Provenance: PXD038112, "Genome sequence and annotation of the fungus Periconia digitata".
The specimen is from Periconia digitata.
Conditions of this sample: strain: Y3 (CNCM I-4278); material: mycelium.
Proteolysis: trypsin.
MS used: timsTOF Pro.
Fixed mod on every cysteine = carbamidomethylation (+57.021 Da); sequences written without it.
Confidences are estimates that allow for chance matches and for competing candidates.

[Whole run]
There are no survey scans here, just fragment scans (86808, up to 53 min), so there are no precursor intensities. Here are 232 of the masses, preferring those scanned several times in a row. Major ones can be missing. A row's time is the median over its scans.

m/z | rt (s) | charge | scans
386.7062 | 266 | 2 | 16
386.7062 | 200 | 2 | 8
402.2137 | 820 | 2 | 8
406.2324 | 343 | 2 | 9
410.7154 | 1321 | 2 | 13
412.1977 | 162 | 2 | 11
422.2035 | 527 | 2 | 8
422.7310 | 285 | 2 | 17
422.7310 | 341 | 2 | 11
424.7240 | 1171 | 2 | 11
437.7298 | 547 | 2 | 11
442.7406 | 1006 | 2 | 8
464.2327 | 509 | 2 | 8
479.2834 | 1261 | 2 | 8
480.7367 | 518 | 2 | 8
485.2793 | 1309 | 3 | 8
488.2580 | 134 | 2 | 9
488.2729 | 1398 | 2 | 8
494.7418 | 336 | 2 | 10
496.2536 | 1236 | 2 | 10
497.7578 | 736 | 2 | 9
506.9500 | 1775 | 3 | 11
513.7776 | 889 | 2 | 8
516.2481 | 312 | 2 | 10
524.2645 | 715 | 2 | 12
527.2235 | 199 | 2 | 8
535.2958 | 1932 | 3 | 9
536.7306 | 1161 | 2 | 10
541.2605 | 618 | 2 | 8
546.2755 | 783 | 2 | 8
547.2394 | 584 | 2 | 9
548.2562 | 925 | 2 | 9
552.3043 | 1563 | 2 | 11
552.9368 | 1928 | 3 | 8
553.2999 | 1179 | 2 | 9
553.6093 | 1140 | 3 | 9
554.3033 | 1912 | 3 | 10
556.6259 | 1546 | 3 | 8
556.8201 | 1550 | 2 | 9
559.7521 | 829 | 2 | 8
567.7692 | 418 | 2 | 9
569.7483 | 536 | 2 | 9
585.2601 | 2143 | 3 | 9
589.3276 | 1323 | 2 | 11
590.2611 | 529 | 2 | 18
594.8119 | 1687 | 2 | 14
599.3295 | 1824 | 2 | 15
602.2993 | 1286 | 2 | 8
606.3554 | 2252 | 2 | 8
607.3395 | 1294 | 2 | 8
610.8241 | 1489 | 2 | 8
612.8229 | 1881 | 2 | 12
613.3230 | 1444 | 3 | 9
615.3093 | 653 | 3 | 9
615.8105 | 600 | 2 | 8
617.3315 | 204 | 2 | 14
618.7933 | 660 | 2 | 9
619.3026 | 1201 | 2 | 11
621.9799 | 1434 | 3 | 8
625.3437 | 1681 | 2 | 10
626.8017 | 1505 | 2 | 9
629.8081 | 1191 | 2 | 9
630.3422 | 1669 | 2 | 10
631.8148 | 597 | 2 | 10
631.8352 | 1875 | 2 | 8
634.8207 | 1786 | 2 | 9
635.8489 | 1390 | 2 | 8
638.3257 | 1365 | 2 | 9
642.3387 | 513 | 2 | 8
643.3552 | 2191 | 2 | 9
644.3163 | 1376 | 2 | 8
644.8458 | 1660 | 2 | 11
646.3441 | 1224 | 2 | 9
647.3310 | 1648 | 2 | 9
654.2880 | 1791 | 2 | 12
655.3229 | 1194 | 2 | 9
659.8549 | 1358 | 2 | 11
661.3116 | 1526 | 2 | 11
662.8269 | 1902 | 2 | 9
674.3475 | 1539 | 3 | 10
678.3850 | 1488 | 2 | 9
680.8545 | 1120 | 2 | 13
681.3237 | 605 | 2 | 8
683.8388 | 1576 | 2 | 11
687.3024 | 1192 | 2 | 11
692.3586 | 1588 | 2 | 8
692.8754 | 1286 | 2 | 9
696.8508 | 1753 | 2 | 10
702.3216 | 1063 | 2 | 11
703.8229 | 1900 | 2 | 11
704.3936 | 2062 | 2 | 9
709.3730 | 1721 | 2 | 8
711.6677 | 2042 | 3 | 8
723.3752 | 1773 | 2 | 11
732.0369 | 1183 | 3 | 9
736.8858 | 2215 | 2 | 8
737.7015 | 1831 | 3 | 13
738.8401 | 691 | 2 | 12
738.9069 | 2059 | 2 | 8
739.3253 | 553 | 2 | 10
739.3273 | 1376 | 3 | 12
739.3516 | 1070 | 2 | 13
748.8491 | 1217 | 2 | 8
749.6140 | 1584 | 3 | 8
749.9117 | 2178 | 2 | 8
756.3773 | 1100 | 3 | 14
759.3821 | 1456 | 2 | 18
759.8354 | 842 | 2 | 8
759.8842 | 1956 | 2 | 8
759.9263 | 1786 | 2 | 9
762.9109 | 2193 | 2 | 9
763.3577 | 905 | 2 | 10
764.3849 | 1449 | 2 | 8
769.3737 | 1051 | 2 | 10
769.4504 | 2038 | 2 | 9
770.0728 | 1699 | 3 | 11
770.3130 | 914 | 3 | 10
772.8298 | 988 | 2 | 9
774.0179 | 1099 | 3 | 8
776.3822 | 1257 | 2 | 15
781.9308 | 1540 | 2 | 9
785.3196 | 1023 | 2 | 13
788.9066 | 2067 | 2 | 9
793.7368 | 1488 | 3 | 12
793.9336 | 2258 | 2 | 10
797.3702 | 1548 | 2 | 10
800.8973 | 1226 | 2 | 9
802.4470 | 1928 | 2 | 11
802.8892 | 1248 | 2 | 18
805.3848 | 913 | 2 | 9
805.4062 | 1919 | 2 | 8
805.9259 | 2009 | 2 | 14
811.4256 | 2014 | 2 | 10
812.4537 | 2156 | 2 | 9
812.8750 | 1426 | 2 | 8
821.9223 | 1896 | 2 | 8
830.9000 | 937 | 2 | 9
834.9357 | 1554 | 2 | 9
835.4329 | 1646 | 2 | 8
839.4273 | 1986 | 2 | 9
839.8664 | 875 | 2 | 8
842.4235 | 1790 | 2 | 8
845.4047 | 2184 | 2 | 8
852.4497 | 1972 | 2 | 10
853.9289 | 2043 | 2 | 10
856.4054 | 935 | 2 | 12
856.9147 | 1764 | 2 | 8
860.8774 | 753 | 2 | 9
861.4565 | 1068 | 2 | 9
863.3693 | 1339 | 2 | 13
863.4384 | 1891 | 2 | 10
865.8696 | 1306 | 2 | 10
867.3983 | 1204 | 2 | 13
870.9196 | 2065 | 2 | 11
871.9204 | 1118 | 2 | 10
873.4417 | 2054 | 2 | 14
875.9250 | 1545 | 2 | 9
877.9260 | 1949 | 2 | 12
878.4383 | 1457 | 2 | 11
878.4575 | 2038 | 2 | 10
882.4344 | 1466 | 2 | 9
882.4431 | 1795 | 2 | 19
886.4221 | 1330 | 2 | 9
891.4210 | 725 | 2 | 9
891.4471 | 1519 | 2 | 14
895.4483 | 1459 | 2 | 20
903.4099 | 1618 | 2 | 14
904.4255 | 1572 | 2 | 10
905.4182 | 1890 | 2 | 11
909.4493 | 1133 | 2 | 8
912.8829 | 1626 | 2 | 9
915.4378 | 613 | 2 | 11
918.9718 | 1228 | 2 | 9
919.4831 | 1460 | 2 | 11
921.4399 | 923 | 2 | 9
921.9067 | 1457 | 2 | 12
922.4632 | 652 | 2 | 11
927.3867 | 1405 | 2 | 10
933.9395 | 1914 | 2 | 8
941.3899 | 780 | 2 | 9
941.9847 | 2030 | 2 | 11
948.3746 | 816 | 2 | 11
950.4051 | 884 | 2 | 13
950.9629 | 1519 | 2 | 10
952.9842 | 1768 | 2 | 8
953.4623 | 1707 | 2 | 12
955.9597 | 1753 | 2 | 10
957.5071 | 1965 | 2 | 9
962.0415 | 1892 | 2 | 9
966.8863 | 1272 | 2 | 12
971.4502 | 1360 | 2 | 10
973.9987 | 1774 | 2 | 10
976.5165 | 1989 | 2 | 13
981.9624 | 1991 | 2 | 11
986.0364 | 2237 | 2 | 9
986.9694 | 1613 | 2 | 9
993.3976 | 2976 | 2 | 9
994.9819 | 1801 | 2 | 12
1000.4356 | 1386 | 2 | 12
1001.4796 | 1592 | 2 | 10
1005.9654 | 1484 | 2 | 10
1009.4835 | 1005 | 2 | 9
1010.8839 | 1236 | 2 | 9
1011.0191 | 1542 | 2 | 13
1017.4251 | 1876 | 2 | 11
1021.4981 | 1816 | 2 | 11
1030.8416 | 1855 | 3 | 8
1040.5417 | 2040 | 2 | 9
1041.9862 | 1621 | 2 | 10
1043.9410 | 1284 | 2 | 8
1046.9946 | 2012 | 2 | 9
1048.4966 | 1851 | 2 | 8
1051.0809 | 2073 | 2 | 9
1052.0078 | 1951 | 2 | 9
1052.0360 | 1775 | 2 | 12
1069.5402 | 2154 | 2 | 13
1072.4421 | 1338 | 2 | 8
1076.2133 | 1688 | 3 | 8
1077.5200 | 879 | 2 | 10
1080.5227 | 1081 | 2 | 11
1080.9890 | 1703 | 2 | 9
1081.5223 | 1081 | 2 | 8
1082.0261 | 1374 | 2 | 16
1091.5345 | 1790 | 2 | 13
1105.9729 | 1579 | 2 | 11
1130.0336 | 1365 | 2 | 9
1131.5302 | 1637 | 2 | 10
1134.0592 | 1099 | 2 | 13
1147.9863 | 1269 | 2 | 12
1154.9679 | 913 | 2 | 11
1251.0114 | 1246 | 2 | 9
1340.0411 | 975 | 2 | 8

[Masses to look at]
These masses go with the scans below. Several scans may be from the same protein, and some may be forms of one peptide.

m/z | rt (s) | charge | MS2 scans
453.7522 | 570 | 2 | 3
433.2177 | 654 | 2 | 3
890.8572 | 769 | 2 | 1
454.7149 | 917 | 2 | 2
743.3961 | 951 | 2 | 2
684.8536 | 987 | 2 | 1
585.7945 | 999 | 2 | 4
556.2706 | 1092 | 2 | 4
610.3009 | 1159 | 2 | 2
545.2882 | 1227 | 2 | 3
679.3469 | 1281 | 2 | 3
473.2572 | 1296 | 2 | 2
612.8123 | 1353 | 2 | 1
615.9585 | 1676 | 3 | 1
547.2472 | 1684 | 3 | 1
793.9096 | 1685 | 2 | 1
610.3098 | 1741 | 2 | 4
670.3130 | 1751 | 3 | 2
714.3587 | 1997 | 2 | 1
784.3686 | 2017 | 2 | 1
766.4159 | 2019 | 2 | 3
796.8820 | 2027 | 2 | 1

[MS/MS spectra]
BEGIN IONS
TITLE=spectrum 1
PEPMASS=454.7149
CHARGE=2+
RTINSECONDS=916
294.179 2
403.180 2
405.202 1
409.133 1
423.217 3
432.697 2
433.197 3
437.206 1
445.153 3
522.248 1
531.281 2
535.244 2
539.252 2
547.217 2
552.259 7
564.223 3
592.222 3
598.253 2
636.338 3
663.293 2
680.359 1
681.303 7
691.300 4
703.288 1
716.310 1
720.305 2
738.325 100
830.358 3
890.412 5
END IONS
Proposed sequence: GLGEEEFK (secure)
Fragment annotation: 294.179 y2 +FK | 423.217 y3 +E | 552.259 y4 +E | 681.303 y5 +E | 738.325 y6 +G | 663.293 y5-H2O | 445.153 GEEE internal

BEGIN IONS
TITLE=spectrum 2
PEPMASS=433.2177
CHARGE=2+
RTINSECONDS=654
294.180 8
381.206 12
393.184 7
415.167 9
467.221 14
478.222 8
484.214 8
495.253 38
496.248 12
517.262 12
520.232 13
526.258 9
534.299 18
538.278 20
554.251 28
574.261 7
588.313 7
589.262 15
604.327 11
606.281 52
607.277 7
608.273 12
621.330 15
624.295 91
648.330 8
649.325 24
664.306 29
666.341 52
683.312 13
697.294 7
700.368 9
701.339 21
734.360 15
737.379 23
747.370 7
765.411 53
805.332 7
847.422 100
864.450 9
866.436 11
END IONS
Proposed sequence: QLENSFK (secure)
Fragment annotation: 294.180 y2 +FK | 495.253 y4 +NS | 624.295 y5 +E | 737.379 y6 +L | 478.222 y4-NH3 | 606.281 y5-H2O | 467.221 b4-H2O | 554.251 b5-H2O

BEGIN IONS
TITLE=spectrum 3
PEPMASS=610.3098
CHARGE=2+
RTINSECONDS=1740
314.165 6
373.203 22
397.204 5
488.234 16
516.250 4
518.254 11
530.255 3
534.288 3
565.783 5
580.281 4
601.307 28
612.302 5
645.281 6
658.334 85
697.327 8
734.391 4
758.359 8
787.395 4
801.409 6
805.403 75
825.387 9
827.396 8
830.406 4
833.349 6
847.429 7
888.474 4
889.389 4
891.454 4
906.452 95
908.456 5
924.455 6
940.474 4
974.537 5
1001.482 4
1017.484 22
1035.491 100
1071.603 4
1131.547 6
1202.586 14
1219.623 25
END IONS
Proposed sequence: ALETFGLDPEK (secure)
Fragment annotation: 373.203 y3 +PEK | 488.234 y4 +D | 658.334 y6 +GL | 805.403 y7 +F | 906.452 y8 +T | 1035.491 y9 +E | 518.254 y9 2+ | 314.165 b3 +ALE | 847.429 b8 | 787.395 y7-H2O | 1017.484 y9-H2O | 1131.547 y10-NH3 | 565.783 y10-H2O 2+ | 397.204 b4-H2O | 601.307 precursor-H2O 2+

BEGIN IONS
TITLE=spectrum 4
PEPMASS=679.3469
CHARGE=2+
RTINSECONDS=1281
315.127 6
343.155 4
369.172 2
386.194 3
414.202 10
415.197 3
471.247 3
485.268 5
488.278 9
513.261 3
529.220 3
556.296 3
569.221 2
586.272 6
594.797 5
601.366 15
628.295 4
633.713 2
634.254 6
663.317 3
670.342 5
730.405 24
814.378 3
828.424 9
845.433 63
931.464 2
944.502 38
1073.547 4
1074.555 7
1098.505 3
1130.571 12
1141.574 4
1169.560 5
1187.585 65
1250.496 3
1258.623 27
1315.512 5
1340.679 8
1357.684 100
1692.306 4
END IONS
Proposed sequence: VAGGEVDEINNLK (secure)
Fragment annotation: 488.278 y4 | 601.366 y5 +I | 730.405 y6 +E | 845.433 y7 +D | 944.502 y8 +V | 1073.547 y9 +E | 1130.571 y10 +G | 1187.585 y11 +G | 1258.623 y12 +A | 414.202 b5 | 513.261 b6 +V | 628.295 b7 +D | 1098.505 b11 | 471.247 y4-NH3 | 1169.560 y11-H2O | 485.268 a6 | 670.342 precursor-H2O 2+ | 1357.684 precursor | 315.127 AGGE internal

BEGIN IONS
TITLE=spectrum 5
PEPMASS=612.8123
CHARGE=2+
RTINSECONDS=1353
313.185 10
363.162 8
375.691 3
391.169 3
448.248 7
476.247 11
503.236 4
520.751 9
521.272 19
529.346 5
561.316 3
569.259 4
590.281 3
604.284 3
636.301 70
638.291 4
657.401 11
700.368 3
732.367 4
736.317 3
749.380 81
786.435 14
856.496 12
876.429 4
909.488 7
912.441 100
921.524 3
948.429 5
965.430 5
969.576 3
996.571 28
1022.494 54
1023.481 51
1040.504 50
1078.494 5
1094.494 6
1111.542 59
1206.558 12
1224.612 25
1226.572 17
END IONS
Proposed sequence: IAQYIDTCIK (secure)
Fragment annotation: 521.272 y4 | 636.301 y5 +D | 749.380 y6 +I | 912.441 y7 +Y | 1040.504 y8 +Q | 520.751 y8 2+ | 1111.542 y9 +A | 313.185 b3 +IAQ | 476.247 b4 +Y | 965.430 b8 | 732.367 y6-NH3 | 1022.494 y8-H2O | 1023.481 y8-NH3 | 1094.494 y9-NH3 | 363.162 AQY internal
Probably co-isolated: AQGLAQGAGLAIR, 2+, precursor 613.35. Ions: 529.346 y5 | 657.401 y7 | 856.496 y9 | 969.576 y10

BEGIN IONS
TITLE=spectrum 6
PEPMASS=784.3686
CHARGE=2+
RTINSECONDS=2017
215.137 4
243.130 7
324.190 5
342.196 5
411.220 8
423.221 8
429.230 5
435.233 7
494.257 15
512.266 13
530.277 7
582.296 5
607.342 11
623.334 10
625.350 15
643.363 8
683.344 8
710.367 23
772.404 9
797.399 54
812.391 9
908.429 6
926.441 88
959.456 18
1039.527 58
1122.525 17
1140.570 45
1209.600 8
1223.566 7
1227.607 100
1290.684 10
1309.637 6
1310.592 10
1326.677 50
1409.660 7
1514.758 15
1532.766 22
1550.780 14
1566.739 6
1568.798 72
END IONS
Proposed sequence: SAVSTYFETFPYR (probable)
Fragment annotation: 435.233 y3 +PYR | 582.296 y4 +F | 683.344 y5 +T | 812.391 y6 +E | 959.456 y7 +F | 1122.525 y8 +Y | 1223.566 y9 +T | 1310.592 y10 +S | 1409.660 y11 +V

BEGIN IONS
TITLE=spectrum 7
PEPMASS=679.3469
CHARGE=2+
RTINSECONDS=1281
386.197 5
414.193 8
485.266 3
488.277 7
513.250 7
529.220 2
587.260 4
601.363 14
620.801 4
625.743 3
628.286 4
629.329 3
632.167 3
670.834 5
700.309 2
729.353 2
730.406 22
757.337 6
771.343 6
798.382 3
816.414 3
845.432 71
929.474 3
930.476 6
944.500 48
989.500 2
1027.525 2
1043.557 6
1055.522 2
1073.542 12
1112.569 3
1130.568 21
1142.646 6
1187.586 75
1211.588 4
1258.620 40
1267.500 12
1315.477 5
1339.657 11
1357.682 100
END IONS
The same precursor as scan 4 and at about the same time. Recurring here: scan 4's y5, y6, y7, y8, y9, y10, y11 and y12.
Proposed sequence: VAGGEVDEINNLK (secure)
Fragment annotation: 488.277 y4 | 601.363 y5 +I | 730.406 y6 +E | 845.432 y7 +D | 944.500 y8 +V | 1073.542 y9 +E | 1130.568 y10 +G | 1187.586 y11 +G | 1258.620 y12 +A | 414.193 b5 | 628.286 b7 +VD | 757.337 b8 +E | 1211.588 b12 | 1055.522 y9-H2O | 670.834 precursor-NH3 2+ | 1357.682 precursor

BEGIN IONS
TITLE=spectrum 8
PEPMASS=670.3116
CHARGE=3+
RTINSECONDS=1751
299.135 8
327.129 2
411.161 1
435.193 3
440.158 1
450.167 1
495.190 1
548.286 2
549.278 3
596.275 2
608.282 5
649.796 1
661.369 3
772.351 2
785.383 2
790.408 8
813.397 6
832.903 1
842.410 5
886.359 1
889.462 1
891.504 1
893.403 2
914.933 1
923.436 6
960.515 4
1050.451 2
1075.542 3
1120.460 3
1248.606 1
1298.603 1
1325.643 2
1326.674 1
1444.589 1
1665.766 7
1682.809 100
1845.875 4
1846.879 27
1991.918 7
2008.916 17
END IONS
Proposed sequence: YYGGNEHIDAVELLCQK (secure)
Fragment annotation: 548.286 y4 | 661.369 y5 +L | 790.408 y6 +E | 960.515 y8 +AV | 1075.542 y9 +D | 813.397 y14 2+ | 1682.809 y15 +G | 1845.875 y16 +Y | 923.436 y16 2+ | 327.129 b2 +YY | 411.161 b7 2+ | 1120.460 b10 +IDA | 1665.766 y15-NH3 | 832.903 y15-H2O 2+ | 914.933 y16-NH3 2+ | 299.135 a2

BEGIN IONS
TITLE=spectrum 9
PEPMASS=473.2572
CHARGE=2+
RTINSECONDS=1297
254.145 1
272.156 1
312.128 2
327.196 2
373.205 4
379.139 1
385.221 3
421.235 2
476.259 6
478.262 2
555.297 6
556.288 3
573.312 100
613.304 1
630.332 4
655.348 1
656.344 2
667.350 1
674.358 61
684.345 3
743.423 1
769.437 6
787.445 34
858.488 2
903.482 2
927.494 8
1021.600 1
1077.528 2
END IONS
Proposed sequence: SALTPMGIR (secure)
Fragment annotation: 476.259 y4 | 573.312 y5 +P | 674.358 y6 +T | 787.445 y7 +L | 858.488 y8 +A | 272.156 b3 +SAL | 373.205 b4 +T | 556.288 y5-NH3 | 656.344 y6-H2O | 769.437 y7-H2O | 385.221 y7-H2O 2+ | 421.235 y8-NH3 2+ | 254.145 b3-H2O

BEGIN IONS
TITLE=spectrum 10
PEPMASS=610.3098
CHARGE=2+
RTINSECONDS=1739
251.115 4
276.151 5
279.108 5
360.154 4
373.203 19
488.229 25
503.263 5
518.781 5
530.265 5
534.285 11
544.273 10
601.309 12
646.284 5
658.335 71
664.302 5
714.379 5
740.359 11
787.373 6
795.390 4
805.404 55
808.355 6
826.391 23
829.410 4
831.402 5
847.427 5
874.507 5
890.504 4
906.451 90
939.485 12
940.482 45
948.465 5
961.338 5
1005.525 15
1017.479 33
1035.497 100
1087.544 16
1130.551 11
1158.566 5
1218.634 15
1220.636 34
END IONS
The same precursor as scan 3 and at about the same time. Recurring here: scan 3's b8, y3, y4, y6, y7, y8 and y9.
Proposed sequence: ALETFGLDPEK (secure)
Fragment annotation: 276.151 y2 +EK | 373.203 y3 +P | 488.229 y4 +D | 601.309 y5 +L | 658.335 y6 +G | 805.404 y7 +F | 906.451 y8 +T | 1035.497 y9 +E | 847.427 b8 | 1017.479 y9-H2O | 1130.551 y10-H2O | 544.273 b5-H2O | 714.379 b7-H2O | 829.410 b8-H2O

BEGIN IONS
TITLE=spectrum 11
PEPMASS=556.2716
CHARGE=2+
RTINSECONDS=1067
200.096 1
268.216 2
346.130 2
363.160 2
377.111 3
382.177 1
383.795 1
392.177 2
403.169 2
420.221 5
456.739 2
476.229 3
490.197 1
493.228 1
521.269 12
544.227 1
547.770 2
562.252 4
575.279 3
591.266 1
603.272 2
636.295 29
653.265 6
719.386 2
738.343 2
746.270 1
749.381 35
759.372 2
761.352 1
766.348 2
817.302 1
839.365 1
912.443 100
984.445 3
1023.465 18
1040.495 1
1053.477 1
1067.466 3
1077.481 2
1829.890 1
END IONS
Compared with scan 5, the neutral mass is about 113.08 Da lighter. The peaks in common include scan 5's y4, y5, y6, y7 and y8. Moved by the same mass: that scan's b4 to 363.160 (b3 here).
Proposed sequence: AQYIDTCIK (secure)
Fragment annotation: 420.221 y3 +CIK | 521.269 y4 +T | 636.295 y5 +D | 749.381 y6 +I | 912.443 y7 +Y | 1040.495 y8 +Q | 363.160 b3 +AQY | 591.266 b5 +ID | 1023.465 y8-NH3 | 346.130 b3-NH3 | 547.770 precursor-NH3 2+ | 377.111 DTC internal | 392.177 YID internal

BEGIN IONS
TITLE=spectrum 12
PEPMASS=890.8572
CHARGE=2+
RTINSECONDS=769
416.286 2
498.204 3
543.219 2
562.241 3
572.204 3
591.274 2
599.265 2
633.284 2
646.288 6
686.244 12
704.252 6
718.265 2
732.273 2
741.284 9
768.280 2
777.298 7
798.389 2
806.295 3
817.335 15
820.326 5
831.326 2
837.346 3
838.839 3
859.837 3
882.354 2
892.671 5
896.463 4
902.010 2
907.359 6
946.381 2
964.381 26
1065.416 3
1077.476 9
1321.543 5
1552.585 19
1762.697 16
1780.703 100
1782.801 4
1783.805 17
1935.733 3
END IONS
Proposed sequence: EVACEDIGTCNNDQR (secure)
Fragment annotation: 646.288 y5 | 907.359 y7 +TC | 964.381 y8 +G | 1077.476 y9 +I | 1321.543 y11 +ED | 741.284 y12 2+ +C | 1552.585 y13 +A | 704.252 b6 | 817.335 b7 +I | 946.381 y8-H2O | 732.273 y12-H2O 2+ | 768.280 y13-NH3 2+ | 686.244 b6-H2O | 882.354 precursor-NH3 2+ | 1780.703 precursor

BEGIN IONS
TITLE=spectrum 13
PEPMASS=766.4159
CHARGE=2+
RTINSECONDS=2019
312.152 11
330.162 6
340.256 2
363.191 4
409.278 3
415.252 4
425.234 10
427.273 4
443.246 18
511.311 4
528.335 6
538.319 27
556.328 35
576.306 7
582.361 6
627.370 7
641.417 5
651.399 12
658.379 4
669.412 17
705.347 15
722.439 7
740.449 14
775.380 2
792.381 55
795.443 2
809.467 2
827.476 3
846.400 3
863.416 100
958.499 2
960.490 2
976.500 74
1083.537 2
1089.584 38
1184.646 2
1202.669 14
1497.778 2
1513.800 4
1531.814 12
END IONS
Proposed sequence: ESILLIASENVTSR (secure)
Fragment annotation: 363.191 y3 +TSR | 576.306 y5 +NV | 705.347 y6 +E | 792.381 y7 +S | 863.416 y8 +A | 976.500 y9 +I | 1089.584 y10 +L | 1202.669 y11 +L | 658.379 y12 2+ +I | 330.162 b3 +ESI | 443.246 b4 +L | 556.328 b5 +L | 669.412 b6 +I | 740.449 b7 +A | 827.476 b8 +S | 958.499 y9-H2O | 1184.646 y11-H2O | 312.152 b3-H2O | 425.234 b4-H2O | 538.319 b5-H2O | 651.399 b6-H2O | 722.439 b7-H2O | 809.467 b8-H2O | 415.252 a4 | 528.335 a5 | 641.417 a6 | 1531.814 precursor | 340.256 ILL internal

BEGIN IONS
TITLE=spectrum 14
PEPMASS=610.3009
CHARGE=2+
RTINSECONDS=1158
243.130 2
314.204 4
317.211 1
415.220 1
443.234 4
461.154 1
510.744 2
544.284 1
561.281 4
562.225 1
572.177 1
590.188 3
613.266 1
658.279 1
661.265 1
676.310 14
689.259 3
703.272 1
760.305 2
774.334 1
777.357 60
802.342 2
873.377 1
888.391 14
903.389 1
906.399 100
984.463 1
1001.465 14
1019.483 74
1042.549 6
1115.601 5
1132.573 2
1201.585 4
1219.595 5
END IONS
Proposed sequence: SLIETDDEVAK (secure)
Fragment annotation: 561.281 y5 | 676.310 y6 +D | 777.357 y7 +T | 906.399 y8 +E | 1019.483 y9 +I | 1132.573 y10 +L | 314.204 b3 +SLI | 903.389 b8 | 888.391 y8-H2O | 1001.465 y9-H2O | 1219.595 precursor | 243.130 IE internal

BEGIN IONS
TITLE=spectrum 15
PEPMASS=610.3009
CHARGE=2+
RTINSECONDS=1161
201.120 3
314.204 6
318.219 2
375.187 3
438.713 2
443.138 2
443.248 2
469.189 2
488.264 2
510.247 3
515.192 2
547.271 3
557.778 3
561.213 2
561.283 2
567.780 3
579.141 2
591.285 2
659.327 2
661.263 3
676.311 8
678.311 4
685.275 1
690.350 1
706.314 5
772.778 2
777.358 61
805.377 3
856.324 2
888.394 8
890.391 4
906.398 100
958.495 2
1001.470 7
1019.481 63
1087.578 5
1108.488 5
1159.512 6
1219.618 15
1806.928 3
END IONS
Same precursor as scan 14 and at about the same time. The peaks in common include that scan's b3, y5, y6, y7, y8 and y9.
Proposed sequence: SLIETDDEVAK (secure)
Fragment annotation: 561.283 y5 | 676.311 y6 +D | 777.358 y7 +T | 906.398 y8 +E | 1019.481 y9 +I | 510.247 y9 2+ | 201.120 b2 +SL | 314.204 b3 +I | 443.248 b4 +E | 659.327 b6 +TD | 888.394 y8-H2O | 1001.470 y9-H2O | 557.778 y10-H2O 2+

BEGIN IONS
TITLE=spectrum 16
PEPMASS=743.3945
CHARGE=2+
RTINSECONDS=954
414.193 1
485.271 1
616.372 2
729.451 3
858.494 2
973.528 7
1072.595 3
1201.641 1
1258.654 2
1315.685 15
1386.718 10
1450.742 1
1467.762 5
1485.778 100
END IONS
Against scan 4, this peptide measures about 128.10 Da heavier. Shared peaks include scan 4's b5. Moved by the same mass: that scan's y4 to 616.372 (y5 here), y5 to 729.451 (y6 here), y6 to 858.494 (y7 here), y7 to 973.528 (y8 here), y8 to 1072.595 (y9 here).
Proposed sequence: VAGGEVDEINNLKK (secure)
Fragment annotation: 616.372 y5 | 729.451 y6 +I | 858.494 y7 +E | 973.528 y8 +D | 1072.595 y9 +V | 1201.641 y10 +E | 1258.654 y11 +G | 1315.685 y12 +G | 1386.718 y13 +A | 414.193 b5 | 1485.778 precursor

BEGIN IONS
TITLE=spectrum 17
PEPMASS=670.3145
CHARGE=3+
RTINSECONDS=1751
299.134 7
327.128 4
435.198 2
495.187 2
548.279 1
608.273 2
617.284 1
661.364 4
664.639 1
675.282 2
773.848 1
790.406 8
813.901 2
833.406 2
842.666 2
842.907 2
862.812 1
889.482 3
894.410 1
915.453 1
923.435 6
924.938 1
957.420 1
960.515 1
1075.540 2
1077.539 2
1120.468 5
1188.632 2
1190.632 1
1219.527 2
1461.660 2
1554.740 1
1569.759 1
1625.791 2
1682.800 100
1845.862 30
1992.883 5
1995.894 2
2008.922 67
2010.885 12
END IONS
Same precursor as scan 8 and at about the same time. The peaks in common include that scan's y4, y5, y6, y8, y9, y15, y16 and y16 2+.
Proposed sequence: YYGGNEHIDAVELLCQK (secure)
Fragment annotation: 435.198 y3 +CQK | 548.279 y4 +L | 661.364 y5 +L | 790.406 y6 +E | 889.482 y7 +V | 960.515 y8 +A | 1075.540 y9 +D | 1188.632 y10 +I | 1625.791 y14 | 1682.800 y15 +G | 1845.862 y16 +Y | 923.435 y16 2+ | 327.128 b2 +YY | 1120.468 b10 | 1219.527 b11 +V | 1461.660 b13 +EL | 833.406 y15-NH3 2+ | 299.134 a2 | 664.639 precursor-NH3 3+ | 2008.922 precursor

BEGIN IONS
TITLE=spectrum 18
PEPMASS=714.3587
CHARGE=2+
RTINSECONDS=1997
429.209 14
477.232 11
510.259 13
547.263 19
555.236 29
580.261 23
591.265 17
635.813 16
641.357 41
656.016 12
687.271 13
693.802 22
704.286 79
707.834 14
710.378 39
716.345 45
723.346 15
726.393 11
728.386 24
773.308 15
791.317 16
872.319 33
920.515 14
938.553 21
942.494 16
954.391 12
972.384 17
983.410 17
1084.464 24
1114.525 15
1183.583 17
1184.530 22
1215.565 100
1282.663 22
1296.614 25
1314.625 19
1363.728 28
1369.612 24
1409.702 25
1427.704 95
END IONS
Proposed sequence: LVTDGTDNHMVLL (secure)
Fragment annotation: 726.393 y6 | 1114.525 y10 | 1215.565 y11 +T | 1314.625 y12 +V | 1084.464 b10 | 1296.614 b12 +VL | 1427.704 precursor

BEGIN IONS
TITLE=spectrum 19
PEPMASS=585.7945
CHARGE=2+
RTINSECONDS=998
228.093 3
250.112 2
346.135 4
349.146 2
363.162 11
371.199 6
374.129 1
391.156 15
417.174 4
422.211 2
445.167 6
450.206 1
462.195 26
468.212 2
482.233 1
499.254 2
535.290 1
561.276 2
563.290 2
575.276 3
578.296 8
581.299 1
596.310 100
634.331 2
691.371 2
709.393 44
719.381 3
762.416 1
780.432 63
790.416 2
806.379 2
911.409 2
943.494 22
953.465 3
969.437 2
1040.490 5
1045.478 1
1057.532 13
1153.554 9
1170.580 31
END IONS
Proposed sequence: (+42.01)-ANYALPQSHK (secure)
Fragment annotation: 371.199 y3 +SHK | 499.254 y4 +Q | 596.310 y5 +P | 709.393 y6 +L | 780.432 y7 +A | 943.494 y8 +Y | 1057.532 y9 +N | 228.093 b2 +(+42.01)-AN | 391.156 b3 +Y | 462.195 b4 +A | 575.276 b5 +L | 482.233 y4-NH3 | 578.296 y5-H2O | 691.371 y6-H2O | 762.416 y7-H2O | 1040.490 y9-NH3 | 374.129 b3-NH3 | 445.167 b4-NH3 | 363.162 a3 | 1170.580 precursor | 349.146 NYA internal | 450.206 PQSH internal

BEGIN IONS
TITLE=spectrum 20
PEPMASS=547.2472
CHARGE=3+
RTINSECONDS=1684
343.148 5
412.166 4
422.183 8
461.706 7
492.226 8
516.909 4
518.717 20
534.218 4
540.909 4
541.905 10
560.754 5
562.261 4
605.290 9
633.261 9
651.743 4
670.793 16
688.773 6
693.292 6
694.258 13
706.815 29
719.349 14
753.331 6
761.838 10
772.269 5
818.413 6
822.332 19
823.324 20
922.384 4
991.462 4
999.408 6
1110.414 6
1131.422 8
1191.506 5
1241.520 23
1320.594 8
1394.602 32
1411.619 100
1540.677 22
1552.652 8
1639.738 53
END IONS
Proposed sequence: VEAVLEQVNIACNK and an iron(III) ion in place of three protons (+52.911 Da), position not fixed by the fragments (probable)
Fragment annotation: 492.226 y4 | 719.349 y6 +NI | 818.413 y7 +V | 1241.520 y10 +LE(+52.91)Q | 670.793 y11 2+ +V | 1411.619 y12 +A | 1540.677 y13 +E | 694.258 b6 | 822.332 b7 +Q | 1110.414 y9-H2O | 1394.602 y12-NH3 | 761.838 y13-H2O 2+ | 1639.738 precursor

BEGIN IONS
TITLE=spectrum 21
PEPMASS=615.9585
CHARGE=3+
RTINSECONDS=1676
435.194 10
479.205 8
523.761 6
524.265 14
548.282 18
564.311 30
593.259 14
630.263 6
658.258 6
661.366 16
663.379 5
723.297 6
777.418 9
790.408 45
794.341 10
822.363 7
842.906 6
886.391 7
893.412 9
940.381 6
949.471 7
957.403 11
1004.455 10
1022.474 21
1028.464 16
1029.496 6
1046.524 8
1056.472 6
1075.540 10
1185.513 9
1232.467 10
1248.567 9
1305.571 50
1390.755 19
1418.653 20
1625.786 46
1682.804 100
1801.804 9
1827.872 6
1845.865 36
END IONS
Compared with scan 8, this peptide measures about 163.06 Da lighter. The peaks in common include that scan's y4, y5, y6, y9 and y15. Shifted by that mass: scan 8's b10 to 957.403 (b9 here).
Proposed sequence: YGGNEHIDAVELLCQK (secure)
Fragment annotation: 435.194 y3 +CQK | 548.282 y4 +L | 661.366 y5 +L | 790.408 y6 +E | 1075.540 y9 +DAV | 1625.786 y14 | 1682.804 y15 +G | 658.258 b6 | 957.403 b9 +IDA | 479.205 b9 2+ | 1056.472 b10 +V | 1185.513 b11 +E | 593.259 b11 2+ | 940.381 b9-NH3 | 630.263 a6 | 1845.865 precursor

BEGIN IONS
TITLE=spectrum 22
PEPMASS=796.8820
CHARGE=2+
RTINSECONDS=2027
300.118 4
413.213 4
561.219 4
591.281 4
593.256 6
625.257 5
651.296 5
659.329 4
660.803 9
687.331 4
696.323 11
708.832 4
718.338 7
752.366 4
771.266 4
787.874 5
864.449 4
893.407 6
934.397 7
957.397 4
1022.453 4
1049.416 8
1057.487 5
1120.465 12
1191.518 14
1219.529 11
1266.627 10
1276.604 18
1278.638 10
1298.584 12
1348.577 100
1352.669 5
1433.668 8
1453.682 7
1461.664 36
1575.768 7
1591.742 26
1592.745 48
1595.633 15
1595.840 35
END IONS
Compared with scan 17, this peptide measures about 416.17 Da lighter. The peaks in common include that scan's b10, b11 and b13. Shifted by that mass: that scan's y15 to 1266.627 (y12 here).
Proposed sequence: YYGGNEHIDAVELL (secure)
Fragment annotation: 1266.627 y12 | 934.397 b8 | 1049.416 b9 +D | 1120.465 b10 +A | 1219.529 b11 +V | 1348.577 b12 +E | 1461.664 b13 +L | 1433.668 a13 | 787.874 precursor-H2O 2+ | 1592.745 precursor

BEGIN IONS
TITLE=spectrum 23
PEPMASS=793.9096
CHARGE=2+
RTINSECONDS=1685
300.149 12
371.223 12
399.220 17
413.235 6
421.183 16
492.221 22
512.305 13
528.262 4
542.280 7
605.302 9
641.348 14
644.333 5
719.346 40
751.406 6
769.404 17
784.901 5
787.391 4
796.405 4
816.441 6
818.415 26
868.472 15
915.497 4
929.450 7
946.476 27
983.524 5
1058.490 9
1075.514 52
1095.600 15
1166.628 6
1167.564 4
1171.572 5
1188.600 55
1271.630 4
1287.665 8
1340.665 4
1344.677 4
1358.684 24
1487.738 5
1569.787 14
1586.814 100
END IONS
Relative to scan 20, the neutral mass is about 52.92 Da lighter. Recurring here: that scan's y4, y6 and y7. Shifted by that mass, divided by the ion's charge: scan 20's b6 to 641.348, b7 to 769.404, y10 to 1188.600, y11 2+ to 644.333, y12 to 1358.684.
Proposed sequence: VEAVLEQVNIACNK (secure)
Fragment annotation: 421.183 y3 +CNK | 492.221 y4 +A | 605.302 y5 +I | 719.346 y6 +N | 818.415 y7 +V | 946.476 y8 +Q | 1075.514 y9 +E | 1188.600 y10 +L | 1287.665 y11 +V | 644.333 y11 2+ | 1358.684 y12 +A | 1487.738 y13 +E | 300.149 b3 +VEA | 399.220 b4 +V | 512.305 b5 +L | 641.348 b6 +E | 769.404 b7 +Q | 868.472 b8 +V | 1095.600 b10 +NI | 1166.628 b11 +A | 929.450 y8-NH3 | 1058.490 y9-NH3 | 1171.572 y10-NH3 | 784.901 precursor-H2O 2+ | 1586.814 precursor | 413.235 EAVL internal

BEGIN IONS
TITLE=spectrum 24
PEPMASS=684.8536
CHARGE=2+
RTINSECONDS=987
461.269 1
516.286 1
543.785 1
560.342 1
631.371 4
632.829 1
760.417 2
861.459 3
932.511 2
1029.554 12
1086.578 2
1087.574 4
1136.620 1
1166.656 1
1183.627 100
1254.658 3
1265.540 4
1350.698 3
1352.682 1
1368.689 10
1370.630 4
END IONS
Proposed sequence: NAPGPATEAVGGISK (secure)
Fragment annotation: 461.269 y5 | 560.342 y6 +V | 631.371 y7 +A | 760.417 y8 +E | 861.459 y9 +T | 932.511 y10 +A | 1029.554 y11 +P | 1086.578 y12 +G | 543.785 y12 2+ | 1183.627 y13 +P | 1254.658 y14 +A

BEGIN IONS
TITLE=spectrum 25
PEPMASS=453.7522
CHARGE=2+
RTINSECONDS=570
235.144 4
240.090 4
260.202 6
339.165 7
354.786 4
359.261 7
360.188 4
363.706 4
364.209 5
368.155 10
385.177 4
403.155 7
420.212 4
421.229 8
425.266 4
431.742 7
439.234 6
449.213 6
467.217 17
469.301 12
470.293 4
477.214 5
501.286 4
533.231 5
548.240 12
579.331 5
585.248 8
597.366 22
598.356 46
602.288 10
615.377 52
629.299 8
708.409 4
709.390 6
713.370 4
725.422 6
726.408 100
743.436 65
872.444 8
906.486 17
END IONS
Proposed sequence: YQQQVIK (secure)
Fragment annotation: 359.261 y3 +VIK | 615.377 y5 +QQ | 743.436 y6 +Q | 548.240 b4 | 470.293 y4-NH3 | 598.356 y5-NH3 | 726.408 y6-NH3 | 363.706 y6-NH3 2+ | 403.155 b3-NH3 | 629.299 b5-H2O | 385.177 QQQ internal

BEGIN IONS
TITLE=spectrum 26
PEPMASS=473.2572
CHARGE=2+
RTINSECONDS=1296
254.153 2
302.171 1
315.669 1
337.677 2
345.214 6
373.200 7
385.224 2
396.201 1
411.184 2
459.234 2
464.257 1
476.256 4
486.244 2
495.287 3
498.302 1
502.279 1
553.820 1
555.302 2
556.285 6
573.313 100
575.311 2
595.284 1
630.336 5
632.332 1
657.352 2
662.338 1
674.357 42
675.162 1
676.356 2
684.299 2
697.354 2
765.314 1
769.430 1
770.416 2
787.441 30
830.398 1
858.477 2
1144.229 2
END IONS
Same precursor as scan 9 and at about the same time. Shared peaks include scan 9's b4, y4, y5, y6, y7 and y8.
Proposed sequence: SALTPMGIR (secure)
Fragment annotation: 476.256 y4 | 573.313 y5 +P | 674.357 y6 +T | 787.441 y7 +L | 858.477 y8 +A | 373.200 b4 | 459.234 y4-NH3 | 556.285 y5-NH3 | 769.430 y7-H2O | 770.416 y7-NH3 | 464.257 precursor-H2O 2+

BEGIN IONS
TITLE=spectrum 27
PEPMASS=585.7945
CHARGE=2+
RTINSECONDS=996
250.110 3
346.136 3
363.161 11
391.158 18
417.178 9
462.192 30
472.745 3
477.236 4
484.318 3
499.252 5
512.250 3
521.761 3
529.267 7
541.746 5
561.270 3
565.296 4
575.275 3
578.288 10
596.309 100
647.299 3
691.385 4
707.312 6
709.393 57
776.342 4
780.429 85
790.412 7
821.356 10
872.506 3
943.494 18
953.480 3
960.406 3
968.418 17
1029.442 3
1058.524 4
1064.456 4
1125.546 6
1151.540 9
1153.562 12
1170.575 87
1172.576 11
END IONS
The same precursor as scan 19 and at about the same time. The peaks in common include that scan's b3, b4, b5, y4, y5, y6, y7 and y8.
Proposed sequence: (+42.01)-ANYALPQSHK (secure)
Fragment annotation: 499.252 y4 | 596.309 y5 +P | 709.393 y6 +L | 780.429 y7 +A | 943.494 y8 +Y | 529.267 y9 2+ +N | 391.158 b3 +(+42.01)-ANY | 462.192 b4 +A | 575.275 b5 +L | 691.385 y6-H2O | 363.161 a3 | 1170.575 precursor

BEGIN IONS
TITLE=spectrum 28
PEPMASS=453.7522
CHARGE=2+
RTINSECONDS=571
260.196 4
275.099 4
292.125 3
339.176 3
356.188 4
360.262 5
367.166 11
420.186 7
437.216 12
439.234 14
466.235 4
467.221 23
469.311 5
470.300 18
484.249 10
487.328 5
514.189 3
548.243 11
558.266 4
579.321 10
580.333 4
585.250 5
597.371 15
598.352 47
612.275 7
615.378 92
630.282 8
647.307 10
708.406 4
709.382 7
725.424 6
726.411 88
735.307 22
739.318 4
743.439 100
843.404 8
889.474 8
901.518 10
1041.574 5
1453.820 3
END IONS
Same precursor as scan 25 and at about the same time. Shared peaks include scan 25's b4, y5 and y6.
Proposed sequence: YQQQVIK (secure)
Fragment annotation: 260.196 y2 +IK | 487.328 y4 +QV | 615.378 y5 +Q | 743.439 y6 +Q | 292.125 b2 +YQ | 420.186 b3 +Q | 548.243 b4 +Q | 647.307 b5 +V | 469.311 y4-H2O | 470.300 y4-NH3 | 598.352 y5-NH3 | 726.411 y6-NH3 | 275.099 b2-NH3 | 630.282 b5-NH3 | 356.188 QQV internal | 484.249 QQQV internal

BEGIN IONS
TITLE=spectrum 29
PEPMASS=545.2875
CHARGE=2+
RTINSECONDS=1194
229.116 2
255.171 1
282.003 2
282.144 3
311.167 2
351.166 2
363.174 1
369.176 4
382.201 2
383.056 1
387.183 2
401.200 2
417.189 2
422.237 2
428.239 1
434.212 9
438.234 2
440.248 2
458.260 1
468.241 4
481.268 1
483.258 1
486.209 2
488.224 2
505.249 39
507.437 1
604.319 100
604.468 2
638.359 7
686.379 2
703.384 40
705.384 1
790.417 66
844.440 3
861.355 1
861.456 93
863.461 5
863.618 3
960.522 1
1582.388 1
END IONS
Proposed sequence: EVASVVAAGMR (secure)
Fragment annotation: 363.174 y3 +GMR | 434.212 y4 +A | 505.249 y5 +A | 604.319 y6 +V | 703.384 y7 +V | 790.417 y8 +S | 861.456 y9 +A | 960.522 y10 +V | 229.116 b2 +EV | 387.183 b4 +AS | 417.189 y4-NH3 | 488.224 y5-NH3 | 282.144 b3-H2O | 369.176 b4-H2O | 468.241 b5-H2O

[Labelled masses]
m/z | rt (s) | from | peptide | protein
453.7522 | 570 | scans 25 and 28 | YQQQVIK | Serine hydroxymethyltransferase (A0A9W4UPI5)
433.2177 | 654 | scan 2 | QLENSFK | Serine hydroxymethyltransferase (A0A9W4UPI5)
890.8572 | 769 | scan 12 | EVACEDIGTCNNDQR | Mannan endo-1,6-alpha-mannosidase (A0A9W4U4S6)
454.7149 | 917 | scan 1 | GLGEEEFK | Serine hydroxymethyltransferase (A0A9W4UPI5)
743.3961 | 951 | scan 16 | VAGGEVDEINNLKK | Serine hydroxymethyltransferase (A0A9W4UPI5)
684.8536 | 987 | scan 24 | NAPGPATEAVGGISK | Mannan endo-1,6-alpha-mannosidase (A0A9W4U4S6)
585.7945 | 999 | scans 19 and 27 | (+42.01)-ANYALPQSHK | Serine hydroxymethyltransferase (A0A9W4UPI5)
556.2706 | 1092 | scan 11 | AQYIDTCIK | Serine hydroxymethyltransferase (A0A9W4UPI5)
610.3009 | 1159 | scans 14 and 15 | SLIETDDEVAK | Serine hydroxymethyltransferase (A0A9W4UPI5)
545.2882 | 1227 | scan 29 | EVASVVAAGMR | Mannan endo-1,6-alpha-mannosidase (A0A9W4U4S6)
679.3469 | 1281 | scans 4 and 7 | VAGGEVDEINNLK | Serine hydroxymethyltransferase (A0A9W4UPI5)
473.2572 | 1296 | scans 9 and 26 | SALTPMGIR | Serine hydroxymethyltransferase (A0A9W4UPI5)
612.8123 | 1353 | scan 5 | IAQYIDTCIK | Serine hydroxymethyltransferase (A0A9W4UPI5)
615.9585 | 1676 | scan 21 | YGGNEHIDAVELLCQK | Serine hydroxymethyltransferase (A0A9W4UPI5)
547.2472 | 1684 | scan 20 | VEAVLEQVNIACNK with an iron(III) ion in place of three protons (+52.911 Da); the site is not settled | Serine hydroxymethyltransferase (A0A9W4UPI5)
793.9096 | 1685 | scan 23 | VEAVLEQVNIACNK | Serine hydroxymethyltransferase (A0A9W4UPI5)
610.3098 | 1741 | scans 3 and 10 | ALETFGLDPEK | Serine hydroxymethyltransferase (A0A9W4UPI5)
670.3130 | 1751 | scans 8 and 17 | YYGGNEHIDAVELLCQK | Serine hydroxymethyltransferase (A0A9W4UPI5)
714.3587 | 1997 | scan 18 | LVTDGTDNHMVLL | Serine hydroxymethyltransferase (A0A9W4UPI5)
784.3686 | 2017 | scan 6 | SAVSTYFETFPYR | Serine hydroxymethyltransferase (A0A9W4UPI5)
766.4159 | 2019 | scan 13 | ESILLIASENVTSR | Serine hydroxymethyltransferase (A0A9W4UPI5)
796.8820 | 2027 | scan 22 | YYGGNEHIDAVELL | Serine hydroxymethyltransferase (A0A9W4UPI5)

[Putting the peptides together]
- Scans 1, 2, 3, 4, 5, 6, 7, 8, 9, 10, 11, 13, 14, 15, 16, 17, 18, 19, 20, 21, 22, 23, 25, 26, 27 and 28: 18 peptides of Serine hydroxymethyltransferase (PDIGIT_LOCUS11891, A0A9W4UPI5). These scans cover residues 2-11, 17-27, 38-51, 74-90, 92-102, 153-165, 319-325, 329-335, 341-353, 365-378, 386-394, 404-411, 413-422 and 445-458 of its 471 residues.
- Scans 12, 24 and 29: 3 peptides of Mannan endo-1,6-alpha-mannosidase (PDIGIT_LOCUS1408, A0A9W4U4S6). These scans cover residues 35-45, 302-316 and 399-413 of its 460 residues.